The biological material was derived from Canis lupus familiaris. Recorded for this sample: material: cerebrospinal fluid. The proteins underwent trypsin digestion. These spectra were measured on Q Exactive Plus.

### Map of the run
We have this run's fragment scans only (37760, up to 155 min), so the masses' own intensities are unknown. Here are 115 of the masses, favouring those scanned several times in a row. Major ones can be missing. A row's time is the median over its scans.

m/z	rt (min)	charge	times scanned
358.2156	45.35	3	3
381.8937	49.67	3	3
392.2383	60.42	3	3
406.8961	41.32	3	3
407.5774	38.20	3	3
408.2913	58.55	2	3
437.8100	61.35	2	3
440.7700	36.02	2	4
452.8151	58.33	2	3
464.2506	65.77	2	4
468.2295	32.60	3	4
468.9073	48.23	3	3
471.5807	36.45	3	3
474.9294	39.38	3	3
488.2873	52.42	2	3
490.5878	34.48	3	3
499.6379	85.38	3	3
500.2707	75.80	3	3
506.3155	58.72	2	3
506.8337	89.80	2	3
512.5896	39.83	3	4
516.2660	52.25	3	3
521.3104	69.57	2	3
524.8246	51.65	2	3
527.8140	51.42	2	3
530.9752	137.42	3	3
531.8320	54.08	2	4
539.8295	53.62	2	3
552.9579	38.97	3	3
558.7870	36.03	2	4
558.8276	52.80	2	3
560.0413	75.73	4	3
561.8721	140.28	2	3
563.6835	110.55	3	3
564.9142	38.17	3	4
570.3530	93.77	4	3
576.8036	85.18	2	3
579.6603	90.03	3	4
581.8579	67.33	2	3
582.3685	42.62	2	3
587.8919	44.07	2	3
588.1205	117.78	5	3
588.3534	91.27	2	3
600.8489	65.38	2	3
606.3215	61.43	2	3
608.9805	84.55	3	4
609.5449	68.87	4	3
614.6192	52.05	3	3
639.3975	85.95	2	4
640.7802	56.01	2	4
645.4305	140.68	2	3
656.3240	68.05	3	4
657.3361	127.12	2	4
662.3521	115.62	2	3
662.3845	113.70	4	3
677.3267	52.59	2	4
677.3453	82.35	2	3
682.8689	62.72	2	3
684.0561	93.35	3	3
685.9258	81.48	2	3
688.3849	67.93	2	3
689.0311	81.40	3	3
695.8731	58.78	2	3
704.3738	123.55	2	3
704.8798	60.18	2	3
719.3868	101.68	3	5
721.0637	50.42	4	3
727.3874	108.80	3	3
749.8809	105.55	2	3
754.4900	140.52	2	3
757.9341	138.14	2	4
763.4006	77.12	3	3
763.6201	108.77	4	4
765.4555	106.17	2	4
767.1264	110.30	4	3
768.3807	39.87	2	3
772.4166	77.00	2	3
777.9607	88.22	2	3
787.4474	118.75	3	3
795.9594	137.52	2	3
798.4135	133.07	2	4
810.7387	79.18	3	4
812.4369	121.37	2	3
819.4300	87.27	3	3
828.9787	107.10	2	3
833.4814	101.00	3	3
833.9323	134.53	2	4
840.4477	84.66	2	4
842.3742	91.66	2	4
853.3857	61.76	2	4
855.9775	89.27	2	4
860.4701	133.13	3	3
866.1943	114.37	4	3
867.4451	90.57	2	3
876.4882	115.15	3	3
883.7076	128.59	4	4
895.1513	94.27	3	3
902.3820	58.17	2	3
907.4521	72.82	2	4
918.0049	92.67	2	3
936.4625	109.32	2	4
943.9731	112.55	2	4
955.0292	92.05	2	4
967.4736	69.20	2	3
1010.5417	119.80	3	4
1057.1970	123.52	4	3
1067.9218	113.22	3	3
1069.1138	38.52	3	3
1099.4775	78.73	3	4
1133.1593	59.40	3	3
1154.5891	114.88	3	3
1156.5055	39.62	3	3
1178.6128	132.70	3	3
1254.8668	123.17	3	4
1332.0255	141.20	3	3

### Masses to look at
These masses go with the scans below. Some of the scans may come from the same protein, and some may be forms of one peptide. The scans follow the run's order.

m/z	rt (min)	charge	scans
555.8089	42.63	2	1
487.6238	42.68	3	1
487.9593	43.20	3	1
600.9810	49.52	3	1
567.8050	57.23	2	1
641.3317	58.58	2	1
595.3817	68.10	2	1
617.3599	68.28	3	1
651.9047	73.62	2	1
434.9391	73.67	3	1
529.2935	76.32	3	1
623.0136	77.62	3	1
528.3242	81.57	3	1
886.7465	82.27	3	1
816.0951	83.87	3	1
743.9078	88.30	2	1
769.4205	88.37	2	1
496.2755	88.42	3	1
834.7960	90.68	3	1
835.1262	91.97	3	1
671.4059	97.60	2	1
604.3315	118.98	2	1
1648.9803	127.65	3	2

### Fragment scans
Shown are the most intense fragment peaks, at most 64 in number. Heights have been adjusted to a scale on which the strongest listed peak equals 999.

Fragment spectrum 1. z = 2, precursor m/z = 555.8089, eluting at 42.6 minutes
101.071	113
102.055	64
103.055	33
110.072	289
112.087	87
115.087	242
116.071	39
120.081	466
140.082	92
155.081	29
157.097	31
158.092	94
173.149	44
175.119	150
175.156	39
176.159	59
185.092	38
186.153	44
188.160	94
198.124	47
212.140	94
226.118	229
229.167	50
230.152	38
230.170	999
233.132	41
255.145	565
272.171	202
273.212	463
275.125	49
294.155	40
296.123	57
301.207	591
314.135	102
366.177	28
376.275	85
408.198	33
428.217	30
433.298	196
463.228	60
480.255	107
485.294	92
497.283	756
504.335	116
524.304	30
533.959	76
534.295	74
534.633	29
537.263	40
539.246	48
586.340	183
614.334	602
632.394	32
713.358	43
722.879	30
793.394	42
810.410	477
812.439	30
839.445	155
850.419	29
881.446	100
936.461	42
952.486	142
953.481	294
Assigned peaks: 175.119 y1+ +R | 272.171 y2+ +P | 497.283 y4+ +PQ | 713.358 y6+ +SE | 810.410 y7+ +P | 301.207 b1+ +[TMT6plex]-A | 485.294 b3+ +PS | 614.334 b4+ +E | 839.445 b6+ +PQ | 158.092 y1-NH3+ | 255.145 y2-NH3+ | 480.255 y4-NH3+ | 273.212 a1+ | 586.340 a4+ | 157.097 int PS-CO | 185.092 int PS | 198.124 int PQ-CO | 226.118 int PQ | 296.123 int PSE-H2O | 314.135 int PSE | 539.246 int PSEPQ | 101.071 imm Q | 102.055 imm E | 112.087 imm R-NH3 | 230.170 tag ion
Putative peptide: [TMT6plex]-APSEPQPR (confidence 99%)
Source protein: Golgi membrane protein 1 (GOLM1, A0A8P0TF74)

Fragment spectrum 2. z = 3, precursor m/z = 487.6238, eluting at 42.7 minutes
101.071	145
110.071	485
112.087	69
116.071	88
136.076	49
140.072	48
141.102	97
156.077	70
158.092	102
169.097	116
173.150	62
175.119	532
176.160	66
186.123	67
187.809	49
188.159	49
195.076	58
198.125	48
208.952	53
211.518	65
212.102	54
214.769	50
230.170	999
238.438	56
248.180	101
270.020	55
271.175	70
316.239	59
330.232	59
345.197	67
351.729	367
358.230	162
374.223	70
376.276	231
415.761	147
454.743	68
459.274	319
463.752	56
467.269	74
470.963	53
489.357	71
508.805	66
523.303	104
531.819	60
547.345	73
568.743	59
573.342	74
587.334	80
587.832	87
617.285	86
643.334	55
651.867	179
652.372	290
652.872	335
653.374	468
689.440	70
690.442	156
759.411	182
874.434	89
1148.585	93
Assigned peaks: 175.119 y1+ +R | 759.411 y6+ | 874.434 y7+ +D | 351.729 b2++ +[TMT6plex]-K[TMT6plex]D | 415.761 b3++ +Q | 459.274 b4++ +S | 523.303 b5++ +Q | 587.334 b6++ +Q | 158.092 y1-NH3+ | 271.175 y2-NH3+ | 101.071 imm Q | 112.087 imm R-NH3 | 230.170 tag ion | 587.832 b6++ 13C
Putative peptide: [TMT6plex]-K[TMT6plex]DQSQQLR (confidence 95%)
Source protein: Golgi membrane protein 1 (GOLM1, A0A8P0TF74)

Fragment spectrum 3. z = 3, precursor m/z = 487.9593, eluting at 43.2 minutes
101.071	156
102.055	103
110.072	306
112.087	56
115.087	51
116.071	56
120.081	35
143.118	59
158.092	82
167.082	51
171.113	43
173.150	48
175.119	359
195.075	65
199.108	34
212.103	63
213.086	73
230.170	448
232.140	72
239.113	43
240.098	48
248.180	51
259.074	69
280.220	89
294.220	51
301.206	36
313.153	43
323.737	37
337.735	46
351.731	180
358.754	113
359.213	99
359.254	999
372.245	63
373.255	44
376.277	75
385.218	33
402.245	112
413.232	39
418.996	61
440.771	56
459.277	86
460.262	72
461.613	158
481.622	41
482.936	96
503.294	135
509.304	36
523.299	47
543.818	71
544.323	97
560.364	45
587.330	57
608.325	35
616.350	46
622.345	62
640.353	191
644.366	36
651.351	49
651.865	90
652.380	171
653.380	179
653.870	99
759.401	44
Assigned peaks: 175.119 y1+ +R | 544.323 y4+ +QQL | 759.401 y6+ +QS | 294.220 b1++ +[TMT6plex]-K[TMT6plex] | 351.731 b2++ +D | 459.277 b4++ +QS | 523.299 b5++ +Q | 587.330 b6++ +Q | 158.092 y1-NH3+ | 481.622 p-H2O+++ | 101.071 imm Q | 112.087 imm R-NH3 | 230.170 tag ion
Putative peptide: [TMT6plex]-K[TMT6plex]DQSQQLR at M+1 (confidence 98%)
Source protein: Golgi membrane protein 1 (GOLM1, A0A8P0TF74)

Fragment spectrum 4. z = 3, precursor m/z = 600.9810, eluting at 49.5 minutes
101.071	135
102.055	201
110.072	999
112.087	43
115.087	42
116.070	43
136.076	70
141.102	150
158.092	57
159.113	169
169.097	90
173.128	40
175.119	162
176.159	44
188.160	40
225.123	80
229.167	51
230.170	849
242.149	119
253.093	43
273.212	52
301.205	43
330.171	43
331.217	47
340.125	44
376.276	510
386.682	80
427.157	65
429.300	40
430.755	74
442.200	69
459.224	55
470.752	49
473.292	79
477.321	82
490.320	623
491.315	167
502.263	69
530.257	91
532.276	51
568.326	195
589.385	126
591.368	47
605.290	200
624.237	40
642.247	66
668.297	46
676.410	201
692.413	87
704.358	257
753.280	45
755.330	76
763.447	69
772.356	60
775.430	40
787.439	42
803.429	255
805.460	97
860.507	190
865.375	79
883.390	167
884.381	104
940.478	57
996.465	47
Assigned peaks: 376.276 y1+ +K[TMT6plex] | 490.320 y2+ +N | 589.385 y3+ +V | 676.410 y4+ +S | 805.460 y5+ +E | 242.149 b2+ +IQ | 668.297 b6+ | 755.330 b7+ +S | 883.390 b8+ +Q | 442.200 b8++ | 996.465 b9+ +L | 473.292 y2-NH3+ | 787.439 y5-H2O+ | 225.123 b2-NH3+ | 865.375 b8-H2O+ | 253.093 int HD | 340.125 int SHD | 427.157 int SSHD | 101.071 imm Q | 102.055 imm E | 110.072 imm H | 230.170 tag ion
Putative peptide: IQSSHDSQLESVNK[TMT6plex] (confidence 99%)
Source protein: Golgi membrane protein 1 (GOLM1, A0A8P0TF74)

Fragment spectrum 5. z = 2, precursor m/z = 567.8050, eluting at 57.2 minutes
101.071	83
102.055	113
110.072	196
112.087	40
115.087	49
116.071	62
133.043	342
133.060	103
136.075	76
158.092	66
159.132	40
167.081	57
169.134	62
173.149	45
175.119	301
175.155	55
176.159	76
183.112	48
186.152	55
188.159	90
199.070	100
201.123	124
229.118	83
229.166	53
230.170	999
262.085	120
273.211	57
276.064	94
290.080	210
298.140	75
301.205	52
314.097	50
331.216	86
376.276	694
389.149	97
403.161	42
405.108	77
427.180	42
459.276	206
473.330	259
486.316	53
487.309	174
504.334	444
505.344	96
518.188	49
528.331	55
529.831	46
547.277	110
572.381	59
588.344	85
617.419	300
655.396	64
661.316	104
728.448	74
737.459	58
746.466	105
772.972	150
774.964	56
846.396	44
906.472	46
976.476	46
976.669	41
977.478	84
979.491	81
Assigned peaks: 376.276 y1+ +K[TMT6plex] | 504.334 y2+ +Q | 617.419 y3+ +L | 746.466 y4+ +E | 229.118 b2+ +LD | 389.149 b3+ +C[Carbamidomethyl] | 518.188 b4+ +E | 487.309 y2-NH3+ | 728.448 y4-H2O+ | 201.123 a2+ | 403.161 int C[Carbamidomethyl]EL | 405.108 int DC[Carbamidomethyl]E | 101.071 imm Q | 102.055 imm E | 133.043 imm C(cam) | 230.170 tag ion
Putative peptide: LDC[Carbamidomethyl]ELQK[TMT6plex] (confidence 98%)
Source protein: Calsyntenin-1 (LOC479600, A0A8P0NN98)

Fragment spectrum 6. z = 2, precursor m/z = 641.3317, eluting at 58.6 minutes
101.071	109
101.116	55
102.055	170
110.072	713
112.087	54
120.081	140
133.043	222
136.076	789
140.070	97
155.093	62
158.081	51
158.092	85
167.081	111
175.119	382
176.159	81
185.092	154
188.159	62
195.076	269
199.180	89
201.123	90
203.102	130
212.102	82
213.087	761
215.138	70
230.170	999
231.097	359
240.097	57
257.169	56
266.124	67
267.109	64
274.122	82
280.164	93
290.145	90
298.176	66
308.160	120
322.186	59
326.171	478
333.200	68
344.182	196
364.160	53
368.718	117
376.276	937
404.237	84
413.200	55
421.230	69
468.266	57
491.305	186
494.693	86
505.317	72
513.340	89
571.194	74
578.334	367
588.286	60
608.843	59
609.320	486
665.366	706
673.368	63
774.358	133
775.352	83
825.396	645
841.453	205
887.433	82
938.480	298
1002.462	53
Assigned peaks: 376.276 y1+ +K[TMT6plex] | 491.305 y2+ +D | 578.334 y3+ +S | 665.366 y4+ +S | 825.396 y5+ +C[Carbamidomethyl] | 413.200 y5++ | 938.480 y6+ +L | 231.097 b2+ +ET | 344.182 b3+ +I | 213.087 b2-H2O+ | 326.171 b3-H2O+ | 102.055 a1+ | 203.102 a2+ | 215.138 int TI | 274.122 int LC[Carbamidomethyl] | 133.043 imm C(cam) | 230.170 tag ion
Putative peptide: ETILC[Carbamidomethyl]SSDK[TMT6plex] (confidence 99%)
Source protein: Calsyntenin-1 (LOC479600, A0A8P0NN98)

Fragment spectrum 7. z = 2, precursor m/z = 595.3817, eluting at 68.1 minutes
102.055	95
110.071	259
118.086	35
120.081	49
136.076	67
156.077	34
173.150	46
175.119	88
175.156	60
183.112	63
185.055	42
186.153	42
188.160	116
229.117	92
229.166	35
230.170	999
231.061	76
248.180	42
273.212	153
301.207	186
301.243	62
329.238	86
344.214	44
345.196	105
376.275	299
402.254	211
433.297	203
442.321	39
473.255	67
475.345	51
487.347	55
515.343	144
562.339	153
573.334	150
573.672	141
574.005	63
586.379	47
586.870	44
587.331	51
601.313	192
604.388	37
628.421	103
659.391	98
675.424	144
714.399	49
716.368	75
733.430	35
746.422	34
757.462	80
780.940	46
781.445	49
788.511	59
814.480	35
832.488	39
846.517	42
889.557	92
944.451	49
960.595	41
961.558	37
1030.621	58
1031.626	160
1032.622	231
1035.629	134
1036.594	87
Assigned peaks: 376.275 y1+ +K[TMT6plex] | 433.297 y2+ +G | 562.339 y3+ +E | 675.424 y4+ +I | 788.511 y5+ +I | 889.557 y6+ +T | 301.207 b1+ +[TMT6plex]-A | 402.254 b2+ +T | 515.343 b3+ +I | 628.421 b4+ +I | 757.462 b5+ +E | 814.480 b6+ +G | 273.212 a1+ | 487.347 a3+ | 586.379 p-H2O++ | 586.870 p-NH3++ | 102.055 imm E | 230.170 tag ion
Putative peptide: [TMT6plex]-ATIIEGK[TMT6plex] (confidence 99%)
Source protein: Calsyntenin-1 (LOC479600, A0A8P0NN98)

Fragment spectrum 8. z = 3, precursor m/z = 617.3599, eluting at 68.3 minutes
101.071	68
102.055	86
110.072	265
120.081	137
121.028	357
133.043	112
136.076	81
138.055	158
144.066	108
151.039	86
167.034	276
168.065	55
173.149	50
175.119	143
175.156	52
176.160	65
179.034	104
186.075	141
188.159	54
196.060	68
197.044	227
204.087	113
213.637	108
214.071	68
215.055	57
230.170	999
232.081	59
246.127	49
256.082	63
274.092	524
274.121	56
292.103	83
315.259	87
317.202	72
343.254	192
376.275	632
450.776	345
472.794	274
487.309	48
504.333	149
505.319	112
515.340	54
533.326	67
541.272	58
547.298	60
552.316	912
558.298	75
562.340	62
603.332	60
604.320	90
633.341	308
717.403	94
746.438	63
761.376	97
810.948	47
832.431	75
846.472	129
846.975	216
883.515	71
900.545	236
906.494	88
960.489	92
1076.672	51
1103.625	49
Assigned peaks: 376.275 y1+ +K[TMT6plex] | 504.333 y2+ +Q | 906.494 y5+ +C[Carbamidomethyl]EL | 746.438 y8++ +K[TMT6plex]LD | 472.794 b4++ | 487.309 y2-NH3+ | 101.071 imm Q | 102.055 imm E | 133.043 imm C(cam) | 230.170 tag ion
Putative peptide: [TMT6plex]-EK[TMT6plex]LDC[Carbamidomethyl]ELQK[TMT6plex] (confidence 90%)
Source protein: Calsyntenin-1 (LOC479600, A0A8P0NN98)

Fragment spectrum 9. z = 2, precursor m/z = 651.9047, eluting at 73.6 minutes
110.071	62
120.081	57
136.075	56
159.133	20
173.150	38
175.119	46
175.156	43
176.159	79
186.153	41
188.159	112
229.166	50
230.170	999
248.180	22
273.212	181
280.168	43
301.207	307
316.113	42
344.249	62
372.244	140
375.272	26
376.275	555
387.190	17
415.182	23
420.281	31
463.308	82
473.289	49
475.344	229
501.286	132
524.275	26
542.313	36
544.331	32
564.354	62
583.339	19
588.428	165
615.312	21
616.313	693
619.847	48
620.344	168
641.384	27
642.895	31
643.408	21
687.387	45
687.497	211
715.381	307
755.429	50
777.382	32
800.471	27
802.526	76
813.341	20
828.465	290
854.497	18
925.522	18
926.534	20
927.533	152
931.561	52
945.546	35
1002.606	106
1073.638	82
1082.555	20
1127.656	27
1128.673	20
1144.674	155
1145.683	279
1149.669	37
Assigned peaks: 376.275 y1+ +K[TMT6plex] | 475.344 y2+ +V | 588.428 y3+ +L | 687.497 y4+ +V | 344.249 y4++ | 802.526 y5+ +D | 931.561 y6+ +E | 1002.606 y7+ +A | 301.207 b1+ +[TMT6plex]-A | 372.244 b2+ +A | 501.286 b3+ +E | 616.313 b4+ +D | 715.381 b5+ +V | 828.465 b6+ +L | 927.533 b7+ +V | 273.212 a1+ | 473.289 a3+ | 687.387 a5+ | 800.471 a6+ | 642.895 p-H2O++ | 316.113 int AED | 415.182 int AEDV | 230.170 tag ion
Putative peptide: [TMT6plex]-AAEDVLVK[TMT6plex] (confidence 99%)
Source protein: Calsyntenin-1 (LOC479600, A0A8P0NN98)

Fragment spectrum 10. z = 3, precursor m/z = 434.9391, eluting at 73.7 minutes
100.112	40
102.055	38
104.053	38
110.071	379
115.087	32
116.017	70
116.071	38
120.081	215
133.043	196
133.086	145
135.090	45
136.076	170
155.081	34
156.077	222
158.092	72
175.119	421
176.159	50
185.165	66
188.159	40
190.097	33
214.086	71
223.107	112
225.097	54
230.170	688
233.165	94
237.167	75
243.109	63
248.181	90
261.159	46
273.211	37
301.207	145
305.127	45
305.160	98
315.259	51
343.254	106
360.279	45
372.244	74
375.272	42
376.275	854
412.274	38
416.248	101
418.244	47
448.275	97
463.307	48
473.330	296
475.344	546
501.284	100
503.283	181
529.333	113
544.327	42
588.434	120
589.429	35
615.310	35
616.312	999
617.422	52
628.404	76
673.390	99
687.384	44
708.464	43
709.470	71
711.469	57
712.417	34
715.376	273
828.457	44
Same neutral mass as scan 9, in a different charge state and at about the same time. The peaks in common include scan 9's b2+, b3+, b4+, b5+, b6+, y1+, y2+ and y3+.
Assigned peaks: 376.275 y1+ +K[TMT6plex] | 475.344 y2+ +V | 588.434 y3+ +L | 301.207 b1+ +[TMT6plex]-A | 372.244 b2+ +A | 501.284 b3+ +E | 616.312 b4+ +D | 715.376 b5+ +V | 828.457 b6+ +L | 273.211 a1+ | 687.384 a5+ | 102.055 imm E | 230.170 tag ion
Putative peptide: [TMT6plex]-AAEDVLVK[TMT6plex] (confidence 99%)
Source protein: Calsyntenin-1 (LOC479600, A0A8P0NN98)

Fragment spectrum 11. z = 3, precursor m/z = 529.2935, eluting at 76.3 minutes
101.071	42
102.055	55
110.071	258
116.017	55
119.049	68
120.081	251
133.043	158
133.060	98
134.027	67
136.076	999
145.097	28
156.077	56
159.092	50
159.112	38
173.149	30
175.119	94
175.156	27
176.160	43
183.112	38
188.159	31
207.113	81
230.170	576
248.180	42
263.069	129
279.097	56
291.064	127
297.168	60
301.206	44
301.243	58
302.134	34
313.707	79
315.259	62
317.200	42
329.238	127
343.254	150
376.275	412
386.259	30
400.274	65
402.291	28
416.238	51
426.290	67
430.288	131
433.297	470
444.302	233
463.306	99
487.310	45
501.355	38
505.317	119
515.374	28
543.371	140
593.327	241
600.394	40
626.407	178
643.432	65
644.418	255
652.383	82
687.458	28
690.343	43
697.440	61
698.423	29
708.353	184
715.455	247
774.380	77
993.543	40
Assigned peaks: 376.275 y1+ +K[TMT6plex] | 433.297 y2+ +G | 593.327 y3+ +C[Carbamidomethyl] | 297.168 y3++ | 708.353 y4+ +D | 343.254 b1+ +[TMT6plex]-L | 444.302 b2+ +T | 543.371 b3+ +V | 644.418 b4+ +T | 715.455 b5+ +A | 993.543 b7+ +YD | 690.343 y4-H2O+ | 426.290 b2-H2O+ | 626.407 b4-H2O+ | 697.440 b5-H2O+ | 315.259 a1+ | 515.374 a3+ | 687.458 a5+ | 279.097 int YD | 133.043 imm C(cam) | 136.076 imm Y | 230.170 tag ion
Putative peptide: [TMT6plex]-LTVTAYDC[Carbamidomethyl]GK[TMT6plex] (confidence 99%)
Source protein: Calsyntenin-1 (LOC479600, A0A8P0NN98)

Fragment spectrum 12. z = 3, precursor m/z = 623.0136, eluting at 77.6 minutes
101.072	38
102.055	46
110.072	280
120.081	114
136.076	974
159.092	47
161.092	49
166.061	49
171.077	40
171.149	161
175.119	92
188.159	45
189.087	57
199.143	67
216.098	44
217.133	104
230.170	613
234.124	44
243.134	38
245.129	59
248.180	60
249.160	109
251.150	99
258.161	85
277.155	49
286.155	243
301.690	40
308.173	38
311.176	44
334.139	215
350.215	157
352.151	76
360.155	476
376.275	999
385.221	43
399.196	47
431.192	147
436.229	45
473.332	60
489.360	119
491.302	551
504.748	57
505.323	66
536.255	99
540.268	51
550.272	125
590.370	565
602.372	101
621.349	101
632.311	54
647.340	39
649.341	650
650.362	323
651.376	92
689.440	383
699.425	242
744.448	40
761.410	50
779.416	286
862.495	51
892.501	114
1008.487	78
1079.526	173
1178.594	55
Assigned peaks: 376.275 y1+ +K[TMT6plex] | 491.302 y2+ +D | 590.370 y3+ +V | 689.440 y4+ +V | 251.150 b2+ +IH | 308.173 b3+ +G | 436.229 b4+ +Q | 550.272 b5+ +N | 649.341 b6+ +V | 1008.487 b9+ +PFD | 504.748 b9++ | 1079.526 b10+ +A | 540.268 b10++ | 1178.594 b11+ +V | 632.311 b6-NH3+ | 621.349 a6+ | 171.149 int VV-CO | 199.143 int VV | 217.133 int PF-CO | 245.129 int PF | 334.139 int FDA | 360.155 int PFD | 399.196 int GQNV | 431.192 int PFDA | 101.072 imm Q | 110.072 imm H | 120.081 imm F | 230.170 tag ion
Putative peptide: IHGQNVPFDAVVVDK[TMT6plex] (confidence 99%)
Source protein: Calsyntenin-1 (LOC479600, A0A8P0NN98)

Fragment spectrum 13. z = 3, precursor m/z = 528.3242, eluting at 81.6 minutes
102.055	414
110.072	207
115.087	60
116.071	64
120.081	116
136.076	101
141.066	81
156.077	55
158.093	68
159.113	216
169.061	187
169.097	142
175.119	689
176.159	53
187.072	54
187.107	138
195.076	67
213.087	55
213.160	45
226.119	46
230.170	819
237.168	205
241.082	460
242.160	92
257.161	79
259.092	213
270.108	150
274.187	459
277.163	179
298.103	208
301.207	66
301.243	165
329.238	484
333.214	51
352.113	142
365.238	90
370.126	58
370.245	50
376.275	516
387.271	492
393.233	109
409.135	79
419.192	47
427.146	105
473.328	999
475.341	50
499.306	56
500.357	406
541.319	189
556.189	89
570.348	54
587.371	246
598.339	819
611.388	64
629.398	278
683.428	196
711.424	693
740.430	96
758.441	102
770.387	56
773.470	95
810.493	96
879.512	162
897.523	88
Assigned peaks: 376.275 y1+ +K[TMT6plex] | 473.328 y2+ +P | 237.168 y2++ | 587.371 y3+ +N | 773.470 y5+ +SV | 329.238 b1+ +[TMT6plex]-V | 541.319 b3+ +PD | 598.339 b4+ +G | 711.424 b5+ +I | 810.493 b6+ +V | 897.523 b7+ +S | 570.348 y3-NH3+ | 879.512 b7-H2O+ | 301.243 a1+ | 683.428 a5+ | 270.108 int PDG | 230.170 tag ion
Putative peptide: [TMT6plex]-VPDGIVSVNPK[TMT6plex] (confidence 99%)
Source protein: Calsyntenin-1 (LOC479600, A0A8P0NN98)

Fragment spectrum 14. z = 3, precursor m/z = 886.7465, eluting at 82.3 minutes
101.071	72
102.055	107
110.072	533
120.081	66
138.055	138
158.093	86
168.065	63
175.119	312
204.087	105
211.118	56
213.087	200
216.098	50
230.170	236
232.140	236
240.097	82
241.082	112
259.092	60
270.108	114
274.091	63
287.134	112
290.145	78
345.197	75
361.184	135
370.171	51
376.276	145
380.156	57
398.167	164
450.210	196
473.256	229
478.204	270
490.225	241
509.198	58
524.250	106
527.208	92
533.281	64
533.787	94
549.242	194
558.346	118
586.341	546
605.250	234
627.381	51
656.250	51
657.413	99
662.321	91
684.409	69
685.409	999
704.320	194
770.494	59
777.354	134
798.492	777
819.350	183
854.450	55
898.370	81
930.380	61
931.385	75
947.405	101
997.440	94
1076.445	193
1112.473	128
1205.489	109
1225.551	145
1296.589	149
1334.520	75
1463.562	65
Assigned peaks: 175.119 y1+ +R | 232.140 y2+ +G | 361.184 y3+ +E | 490.225 y4+ +E | 605.250 y5+ +D | 704.320 y6+ +V | 819.350 y7+ +D | 947.405 y8+ +Q | 1076.445 y9+ +E | 1205.489 y10+ +E | 345.197 b1+ +[TMT6plex]-D | 473.256 b2+ +Q | 586.341 b3+ +L | 685.409 b4+ +V | 798.492 b5+ +I | 158.093 y1-NH3+ | 930.380 y8-NH3+ | 558.346 a3+ | 657.413 a4+ | 770.494 a5+ | 213.087 int PD | 241.082 int EE-H2O | 259.092 int EE | 270.108 int PDG | 398.167 int PDGQ | 527.208 int PDGQE | 656.250 int PDGQEE | 101.071 imm Q | 102.055 imm E | 230.170 tag ion
Putative peptide: [TMT6plex]-DQLVIPDGQEEEEQDVDEEGR (confidence 99%)
Source protein: Golgi membrane protein 1 (GOLM1, A0A8P0TF74)

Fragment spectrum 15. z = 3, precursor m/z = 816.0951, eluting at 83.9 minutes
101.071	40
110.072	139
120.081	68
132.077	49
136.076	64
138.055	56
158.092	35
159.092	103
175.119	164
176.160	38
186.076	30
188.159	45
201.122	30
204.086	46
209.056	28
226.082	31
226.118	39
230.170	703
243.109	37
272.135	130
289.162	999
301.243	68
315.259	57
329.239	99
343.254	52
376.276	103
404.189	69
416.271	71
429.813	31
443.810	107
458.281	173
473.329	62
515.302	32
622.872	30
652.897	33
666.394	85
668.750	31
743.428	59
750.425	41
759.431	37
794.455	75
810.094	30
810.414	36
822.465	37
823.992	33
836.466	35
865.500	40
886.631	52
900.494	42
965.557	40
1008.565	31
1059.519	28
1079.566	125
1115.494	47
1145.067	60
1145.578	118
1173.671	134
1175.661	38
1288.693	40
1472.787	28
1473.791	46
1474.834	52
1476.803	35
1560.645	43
Assigned peaks: 175.119 y1+ +R | 289.162 y2+ +N | 404.189 y3+ +N[Deamidated] | 1115.494 y9+ | 1560.645 y13+ | 1059.519 y16++ +SIK[TMT6plex] | 329.239 b1+ +[TMT6plex]-V | 416.271 b2+ +S | 443.810 b4++ +IK[TMT6plex] | 622.872 b7++ +PTC[Carbamidomethyl] | 666.394 b8++ +S | 743.428 b10++ +PG | 836.466 b11++ +W | 900.494 b12++ +Q | 1079.566 b15++ +GWN[Deamidated] | 158.092 y1-NH3+ | 272.135 y2-NH3+ | 301.243 a1+ | 810.094 p-H2O+++ | 810.414 p-NH3+++ | 201.122 int SI | 101.071 imm Q | 159.092 imm W | 230.170 tag ion
Putative peptide: [TMT6plex]-VSIK[TMT6plex]PTC[Carbamidomethyl]SPGWQGWN[Deamidated]NR (confidence 99%)
Source protein: Calsyntenin-1 (LOC479600, A0A8P0NN98)

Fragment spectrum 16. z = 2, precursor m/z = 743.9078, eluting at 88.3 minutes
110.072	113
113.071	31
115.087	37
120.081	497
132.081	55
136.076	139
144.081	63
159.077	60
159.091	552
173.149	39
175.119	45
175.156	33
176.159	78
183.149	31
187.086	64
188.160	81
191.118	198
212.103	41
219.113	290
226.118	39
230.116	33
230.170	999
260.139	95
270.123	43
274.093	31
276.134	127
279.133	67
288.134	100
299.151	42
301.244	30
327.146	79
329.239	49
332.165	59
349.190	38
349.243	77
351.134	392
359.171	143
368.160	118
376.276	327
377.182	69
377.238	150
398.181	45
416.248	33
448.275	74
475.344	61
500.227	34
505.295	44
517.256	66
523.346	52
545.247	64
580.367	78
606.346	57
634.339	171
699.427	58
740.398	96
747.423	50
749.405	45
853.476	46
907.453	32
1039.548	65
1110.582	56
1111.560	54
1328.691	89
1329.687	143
Assigned peaks: 376.276 y1+ +K[TMT6plex] | 523.346 y2+ +F | 580.367 y3+ +G | 740.398 y4+ +C[Carbamidomethyl] | 853.476 y5+ +I | 1039.548 y7+ +GE | 1110.582 y8+ +A | 377.238 b1+ +[TMT6plex]-F | 448.275 b2+ +A | 505.295 b3+ +G | 634.339 b4+ +E | 747.423 b5+ +I | 907.453 b6+ +C[Carbamidomethyl] | 349.243 a1+ | 606.346 a4+ | 120.081 imm F | 230.170 tag ion
Putative peptide: [TMT6plex]-FAGEIC[Carbamidomethyl]GFK[TMT6plex] (confidence 99%)
Source protein: Calsyntenin-1 (LOC479600, A0A8P0NN98)

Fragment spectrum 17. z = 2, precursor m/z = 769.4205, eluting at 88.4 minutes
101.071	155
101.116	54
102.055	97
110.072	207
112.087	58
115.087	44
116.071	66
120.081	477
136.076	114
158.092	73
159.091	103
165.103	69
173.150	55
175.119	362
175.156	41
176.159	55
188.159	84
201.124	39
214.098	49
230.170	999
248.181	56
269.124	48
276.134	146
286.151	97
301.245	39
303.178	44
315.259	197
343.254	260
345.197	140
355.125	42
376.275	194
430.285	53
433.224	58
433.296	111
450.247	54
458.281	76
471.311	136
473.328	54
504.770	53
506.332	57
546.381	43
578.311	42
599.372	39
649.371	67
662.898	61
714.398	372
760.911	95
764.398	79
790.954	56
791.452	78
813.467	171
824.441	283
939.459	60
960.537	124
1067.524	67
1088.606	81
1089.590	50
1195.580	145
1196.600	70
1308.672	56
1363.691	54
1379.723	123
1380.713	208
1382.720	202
Assigned peaks: 175.119 y1+ +R | 303.178 y2+ +Q | 450.247 y3+ +F | 578.311 y4+ +Q | 824.441 y6+ +VF | 939.459 y7+ +D | 1067.524 y8+ +Q | 1195.580 y9+ +Q | 343.254 b1+ +[TMT6plex]-L | 471.311 b2+ +Q | 599.372 b3+ +Q | 714.398 b4+ +D | 813.467 b5+ +V | 960.537 b6+ +F | 158.092 y1-NH3+ | 286.151 y2-NH3+ | 433.224 y3-NH3+ | 315.259 a1+ | 760.911 p-NH3++ | 276.134 int FQ | 101.071 imm Q | 112.087 imm R-NH3 | 120.081 imm F | 230.170 tag ion
Putative peptide: [TMT6plex]-LQQDVFQFQR (confidence 99%)
Source protein: Golgi membrane protein 1 (GOLM1, A0A8P0TF74)

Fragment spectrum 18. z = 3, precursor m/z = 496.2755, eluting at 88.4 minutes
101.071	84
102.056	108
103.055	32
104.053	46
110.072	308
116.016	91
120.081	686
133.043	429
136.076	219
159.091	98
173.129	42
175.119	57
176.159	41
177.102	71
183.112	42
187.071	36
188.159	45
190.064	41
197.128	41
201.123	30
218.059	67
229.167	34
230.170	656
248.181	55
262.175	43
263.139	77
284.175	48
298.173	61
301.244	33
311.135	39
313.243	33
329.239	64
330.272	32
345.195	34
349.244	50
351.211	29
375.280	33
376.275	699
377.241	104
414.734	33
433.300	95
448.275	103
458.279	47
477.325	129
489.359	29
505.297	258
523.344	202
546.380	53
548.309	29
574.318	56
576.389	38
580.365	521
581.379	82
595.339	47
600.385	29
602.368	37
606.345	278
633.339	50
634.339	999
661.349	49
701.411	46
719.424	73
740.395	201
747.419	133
Same neutral mass as scan 16, at another charge and at about the same time. The peaks in common include that scan's b2+, b3+, b4+, b5+, y1+, y2+, y3+ and y4+.
Assigned peaks: 376.275 y1+ +K[TMT6plex] | 523.344 y2+ +F | 262.175 y2++ | 580.365 y3+ +G | 740.395 y4+ +C[Carbamidomethyl] | 377.241 b1+ +[TMT6plex]-F | 448.275 b2+ +A | 505.297 b3+ +G | 634.339 b4+ +E | 747.419 b5+ +I | 349.244 a1+ | 606.345 a4+ | 719.424 a5+ | 187.071 int GE | 190.064 int C[Carbamidomethyl]G-CO | 218.059 int C[Carbamidomethyl]G | 102.056 imm E | 120.081 imm F | 133.043 imm C(cam) | 230.170 tag ion
Putative peptide: [TMT6plex]-FAGEIC[Carbamidomethyl]GFK[TMT6plex] (confidence 99%)
Source protein: Calsyntenin-1 (LOC479600, A0A8P0NN98)

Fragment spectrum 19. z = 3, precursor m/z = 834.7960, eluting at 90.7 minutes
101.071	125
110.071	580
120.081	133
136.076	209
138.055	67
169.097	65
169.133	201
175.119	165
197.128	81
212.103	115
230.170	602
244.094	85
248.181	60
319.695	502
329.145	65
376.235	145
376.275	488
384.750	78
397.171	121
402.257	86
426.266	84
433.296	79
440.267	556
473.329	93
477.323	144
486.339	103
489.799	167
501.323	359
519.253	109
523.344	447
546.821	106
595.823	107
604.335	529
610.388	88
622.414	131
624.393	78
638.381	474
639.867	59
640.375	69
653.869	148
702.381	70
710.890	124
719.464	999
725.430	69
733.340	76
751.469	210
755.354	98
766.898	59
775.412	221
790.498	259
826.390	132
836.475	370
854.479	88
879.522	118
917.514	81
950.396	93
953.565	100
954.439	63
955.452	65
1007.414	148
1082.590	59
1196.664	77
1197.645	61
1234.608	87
Assigned peaks: 376.275 y1+ +K[TMT6plex] | 523.344 y2+ +F | 622.414 y3+ +V | 719.464 y4+ +P | 790.498 y5+ +A | 953.565 y6+ +Y | 402.257 b2+ +[TMT6plex]-AT | 501.323 b3+ +V | 638.381 b4+ +H | 319.695 b4++ | 751.469 b5+ +I | 376.235 b5++ | 879.522 b6+ +Q | 440.267 b6++ | 489.799 b7++ +V | 546.821 b8++ +N | 604.335 b9++ +D | 653.869 b10++ +V | 710.890 b11++ +N | 775.412 b12++ +E | 595.823 b9-NH3++ | 702.381 b11-NH3++ | 766.898 b12-NH3++ | 473.329 a3+ | 610.388 a4+ | 169.097 int AP | 169.133 int PV-CO | 197.128 int PV | 244.094 int NE | 329.145 int VND | 101.071 imm Q | 110.071 imm H | 120.081 imm F | 136.076 imm Y | 230.170 tag ion
Putative peptide: [TMT6plex]-ATVHIQVNDVNEYAPVFK[TMT6plex] (confidence 99%)
Source protein: Calsyntenin-1 (LOC479600, A0A8P0NN98)

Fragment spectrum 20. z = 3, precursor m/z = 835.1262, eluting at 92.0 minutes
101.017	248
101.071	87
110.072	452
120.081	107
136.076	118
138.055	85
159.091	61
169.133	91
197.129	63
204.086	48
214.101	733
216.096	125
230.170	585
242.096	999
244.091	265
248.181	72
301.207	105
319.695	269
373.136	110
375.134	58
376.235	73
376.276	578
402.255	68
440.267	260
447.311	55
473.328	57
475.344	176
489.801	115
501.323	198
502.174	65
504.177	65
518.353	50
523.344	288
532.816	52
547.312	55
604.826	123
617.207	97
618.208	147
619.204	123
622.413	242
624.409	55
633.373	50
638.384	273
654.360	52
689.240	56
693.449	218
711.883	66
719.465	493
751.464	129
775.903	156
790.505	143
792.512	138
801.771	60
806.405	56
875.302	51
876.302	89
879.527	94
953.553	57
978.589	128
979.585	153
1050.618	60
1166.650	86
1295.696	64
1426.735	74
Against scan 19, the neutral mass is about 0.99 Da heavier. Shared peaks include that scan's b6+, b6++, b7++, y1+, y2+, y3+, y4+ and y5+. Moved by the same mass, divided by the ion's charge: scan 19's b8++ to 547.312, b9++ to 604.826, b10++ to 654.360, b12++ to 775.903.
Assigned peaks: 376.276 y1+ +K[TMT6plex] | 523.344 y2+ +F | 622.413 y3+ +V | 719.465 y4+ +P | 790.505 y5+ +A | 301.207 b1+ +[TMT6plex]-A | 402.255 b2+ +T | 501.323 b3+ +V | 638.384 b4+ +H | 319.695 b4++ | 751.464 b5+ +I | 376.235 b5++ | 879.527 b6+ +Q | 440.267 b6++ | 978.589 b7+ +V | 489.801 b7++ | 547.312 b8++ +N[Deamidated] | 604.826 b9++ +D | 654.360 b10++ +V | 775.903 b12++ +NE | 473.328 a3+ | 169.133 int PV-CO | 197.129 int PV | 216.096 int NE-CO | 244.091 int NE | 101.071 imm Q | 110.072 imm H | 120.081 imm F | 136.076 imm Y | 230.170 tag ion | 979.585 b7+ 13C
Putative peptide: [TMT6plex]-ATVHIQVN[Deamidated]DVNEYAPVFK[TMT6plex] (confidence 98%)
Source protein: Calsyntenin-1 (LOC479600, A0A8P0NN98)

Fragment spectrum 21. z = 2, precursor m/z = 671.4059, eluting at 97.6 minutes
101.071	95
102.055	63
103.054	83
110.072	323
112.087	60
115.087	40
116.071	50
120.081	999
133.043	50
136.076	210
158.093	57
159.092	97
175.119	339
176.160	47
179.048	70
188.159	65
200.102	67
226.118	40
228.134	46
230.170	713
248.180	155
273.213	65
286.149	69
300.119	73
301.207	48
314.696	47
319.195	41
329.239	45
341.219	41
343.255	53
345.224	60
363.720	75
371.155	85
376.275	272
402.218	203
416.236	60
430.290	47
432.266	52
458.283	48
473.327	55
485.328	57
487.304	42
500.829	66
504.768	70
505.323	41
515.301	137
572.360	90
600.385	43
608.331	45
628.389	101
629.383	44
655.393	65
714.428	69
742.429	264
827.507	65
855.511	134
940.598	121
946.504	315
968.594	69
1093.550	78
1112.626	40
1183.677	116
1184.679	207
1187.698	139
Assigned peaks: 175.119 y1+ +R | 487.304 y4+ +LAQ | 600.385 y5+ +L | 714.428 y6+ +N | 827.507 y7+ +I | 940.598 y8+ +I | 402.218 b2+ +[TMT6plex]-GD | 515.301 b3+ +I | 628.389 b4+ +I | 742.429 b5+ +N | 855.511 b6+ +L | 968.594 b7+ +L | 158.093 y1-NH3+ | 286.149 y2-NH3+ | 341.219 int IIN | 101.071 imm Q | 112.087 imm R-NH3 | 230.170 tag ion
Putative peptide: [TMT6plex]-GDIINLLAQR (confidence 99%)
Source protein: Golgi membrane protein 1 (GOLM1, A0A8P0TF74)

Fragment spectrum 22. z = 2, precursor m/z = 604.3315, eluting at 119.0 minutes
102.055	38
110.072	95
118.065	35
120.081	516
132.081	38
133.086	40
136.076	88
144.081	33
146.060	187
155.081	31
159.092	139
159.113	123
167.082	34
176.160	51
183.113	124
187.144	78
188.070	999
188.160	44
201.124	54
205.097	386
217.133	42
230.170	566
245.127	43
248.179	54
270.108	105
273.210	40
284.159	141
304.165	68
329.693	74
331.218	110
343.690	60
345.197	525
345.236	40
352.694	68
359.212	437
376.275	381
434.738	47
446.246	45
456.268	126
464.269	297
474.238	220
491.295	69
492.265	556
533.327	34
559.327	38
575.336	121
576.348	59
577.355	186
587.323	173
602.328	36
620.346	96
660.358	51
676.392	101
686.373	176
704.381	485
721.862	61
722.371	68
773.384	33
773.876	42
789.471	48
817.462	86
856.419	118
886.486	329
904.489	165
Assigned peaks: 205.097 y1+ +W | 304.165 y2+ +V | 359.212 b1+ +[TMT6plex]-E | 456.268 b2+ +P | 704.381 b4+ +FT | 817.462 b5+ +I | 904.489 b6+ +S | 587.323 y5-H2O+ | 686.373 b4-H2O+ | 886.486 b6-H2O+ | 331.218 a1+ | 575.336 a3+ | 789.471 a5+ | 102.055 imm E | 120.081 imm F | 159.092 imm W | 230.170 tag ion
Putative peptide: [TMT6plex]-EPFTISVW (confidence 99%)
Source protein: Calsyntenin-1 (LOC479600, A0A8P0NN98)

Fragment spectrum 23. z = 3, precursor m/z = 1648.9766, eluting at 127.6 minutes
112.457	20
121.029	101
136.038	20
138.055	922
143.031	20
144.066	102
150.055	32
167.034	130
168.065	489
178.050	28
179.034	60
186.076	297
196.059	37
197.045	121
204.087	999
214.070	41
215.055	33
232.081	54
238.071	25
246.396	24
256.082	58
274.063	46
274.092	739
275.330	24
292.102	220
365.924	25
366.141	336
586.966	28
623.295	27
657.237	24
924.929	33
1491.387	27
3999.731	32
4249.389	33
Assigned peaks: no assignments
Putative peptide: no peptide assigned

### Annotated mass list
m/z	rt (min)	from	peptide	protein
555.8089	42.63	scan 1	[TMT6plex]-APSEPQPR	GOLM1
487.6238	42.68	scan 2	[TMT6plex]-K[TMT6plex]DQSQQLR	GOLM1
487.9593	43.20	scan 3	[TMT6plex]-K[TMT6plex]DQSQQLR at M+1	GOLM1
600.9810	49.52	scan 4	IQSSHDSQLESVNK[TMT6plex]	GOLM1
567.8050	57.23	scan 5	LDC[Carbamidomethyl]ELQK[TMT6plex]	Calsyntenin-1 (A0A8P0NN98)
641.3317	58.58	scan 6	ETILC[Carbamidomethyl]SSDK[TMT6plex]	Calsyntenin-1 (A0A8P0NN98)
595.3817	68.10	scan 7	[TMT6plex]-ATIIEGK[TMT6plex]	Calsyntenin-1 (A0A8P0NN98)
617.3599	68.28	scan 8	[TMT6plex]-EK[TMT6plex]LDC[Carbamidomethyl]ELQK[TMT6plex]	Calsyntenin-1 (A0A8P0NN98)
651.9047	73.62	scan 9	[TMT6plex]-AAEDVLVK[TMT6plex]	Calsyntenin-1 (A0A8P0NN98)
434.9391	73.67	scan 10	[TMT6plex]-AAEDVLVK[TMT6plex]	Calsyntenin-1 (A0A8P0NN98)
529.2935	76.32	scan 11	[TMT6plex]-LTVTAYDC[Carbamidomethyl]GK[TMT6plex]	Calsyntenin-1 (A0A8P0NN98)
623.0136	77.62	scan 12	IHGQNVPFDAVVVDK[TMT6plex]	Calsyntenin-1 (A0A8P0NN98)
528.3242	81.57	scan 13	[TMT6plex]-VPDGIVSVNPK[TMT6plex]	Calsyntenin-1 (A0A8P0NN98)
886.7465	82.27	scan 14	[TMT6plex]-DQLVIPDGQEEEEQDVDEEGR	GOLM1
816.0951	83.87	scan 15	[TMT6plex]-VSIK[TMT6plex]PTC[Carbamidomethyl]SPGWQGWN[Deamidated]NR	Calsyntenin-1 (A0A8P0NN98)
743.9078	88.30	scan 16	[TMT6plex]-FAGEIC[Carbamidomethyl]GFK[TMT6plex]	Calsyntenin-1 (A0A8P0NN98)
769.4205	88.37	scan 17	[TMT6plex]-LQQDVFQFQR	GOLM1
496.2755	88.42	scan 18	[TMT6plex]-FAGEIC[Carbamidomethyl]GFK[TMT6plex]	Calsyntenin-1 (A0A8P0NN98)
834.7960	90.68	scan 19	[TMT6plex]-ATVHIQVNDVNEYAPVFK[TMT6plex]	Calsyntenin-1 (A0A8P0NN98)
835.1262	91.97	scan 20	[TMT6plex]-ATVHIQVN[Deamidated]DVNEYAPVFK[TMT6plex]	Calsyntenin-1 (A0A8P0NN98)
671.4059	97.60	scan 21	[TMT6plex]-GDIINLLAQR	GOLM1
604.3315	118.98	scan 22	[TMT6plex]-EPFTISVW	Calsyntenin-1 (A0A8P0NN98)
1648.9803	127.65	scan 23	unknown	-

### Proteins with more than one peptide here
- Scans 1, 2, 3, 4, 14, 17 and 21: 6 peptides of Golgi membrane protein 1 (GOLM1, A0A8P0TF74). These scans cover residues 100-113, 150-159, 210-225, 341-361 and 406-415 of its 422 residues.
- Scans 5, 6, 7, 8, 9, 10, 11, 12, 13, 15, 16, 18, 19, 20 and 22: 12 peptides of Calsyntenin-1 (LOC479600, A0A8P0NN98). These scans cover residues 102-125, 136-144, 170-187, 193-199, 257-266, 269-293, 395-413 and 424-432 of its 1034 residues.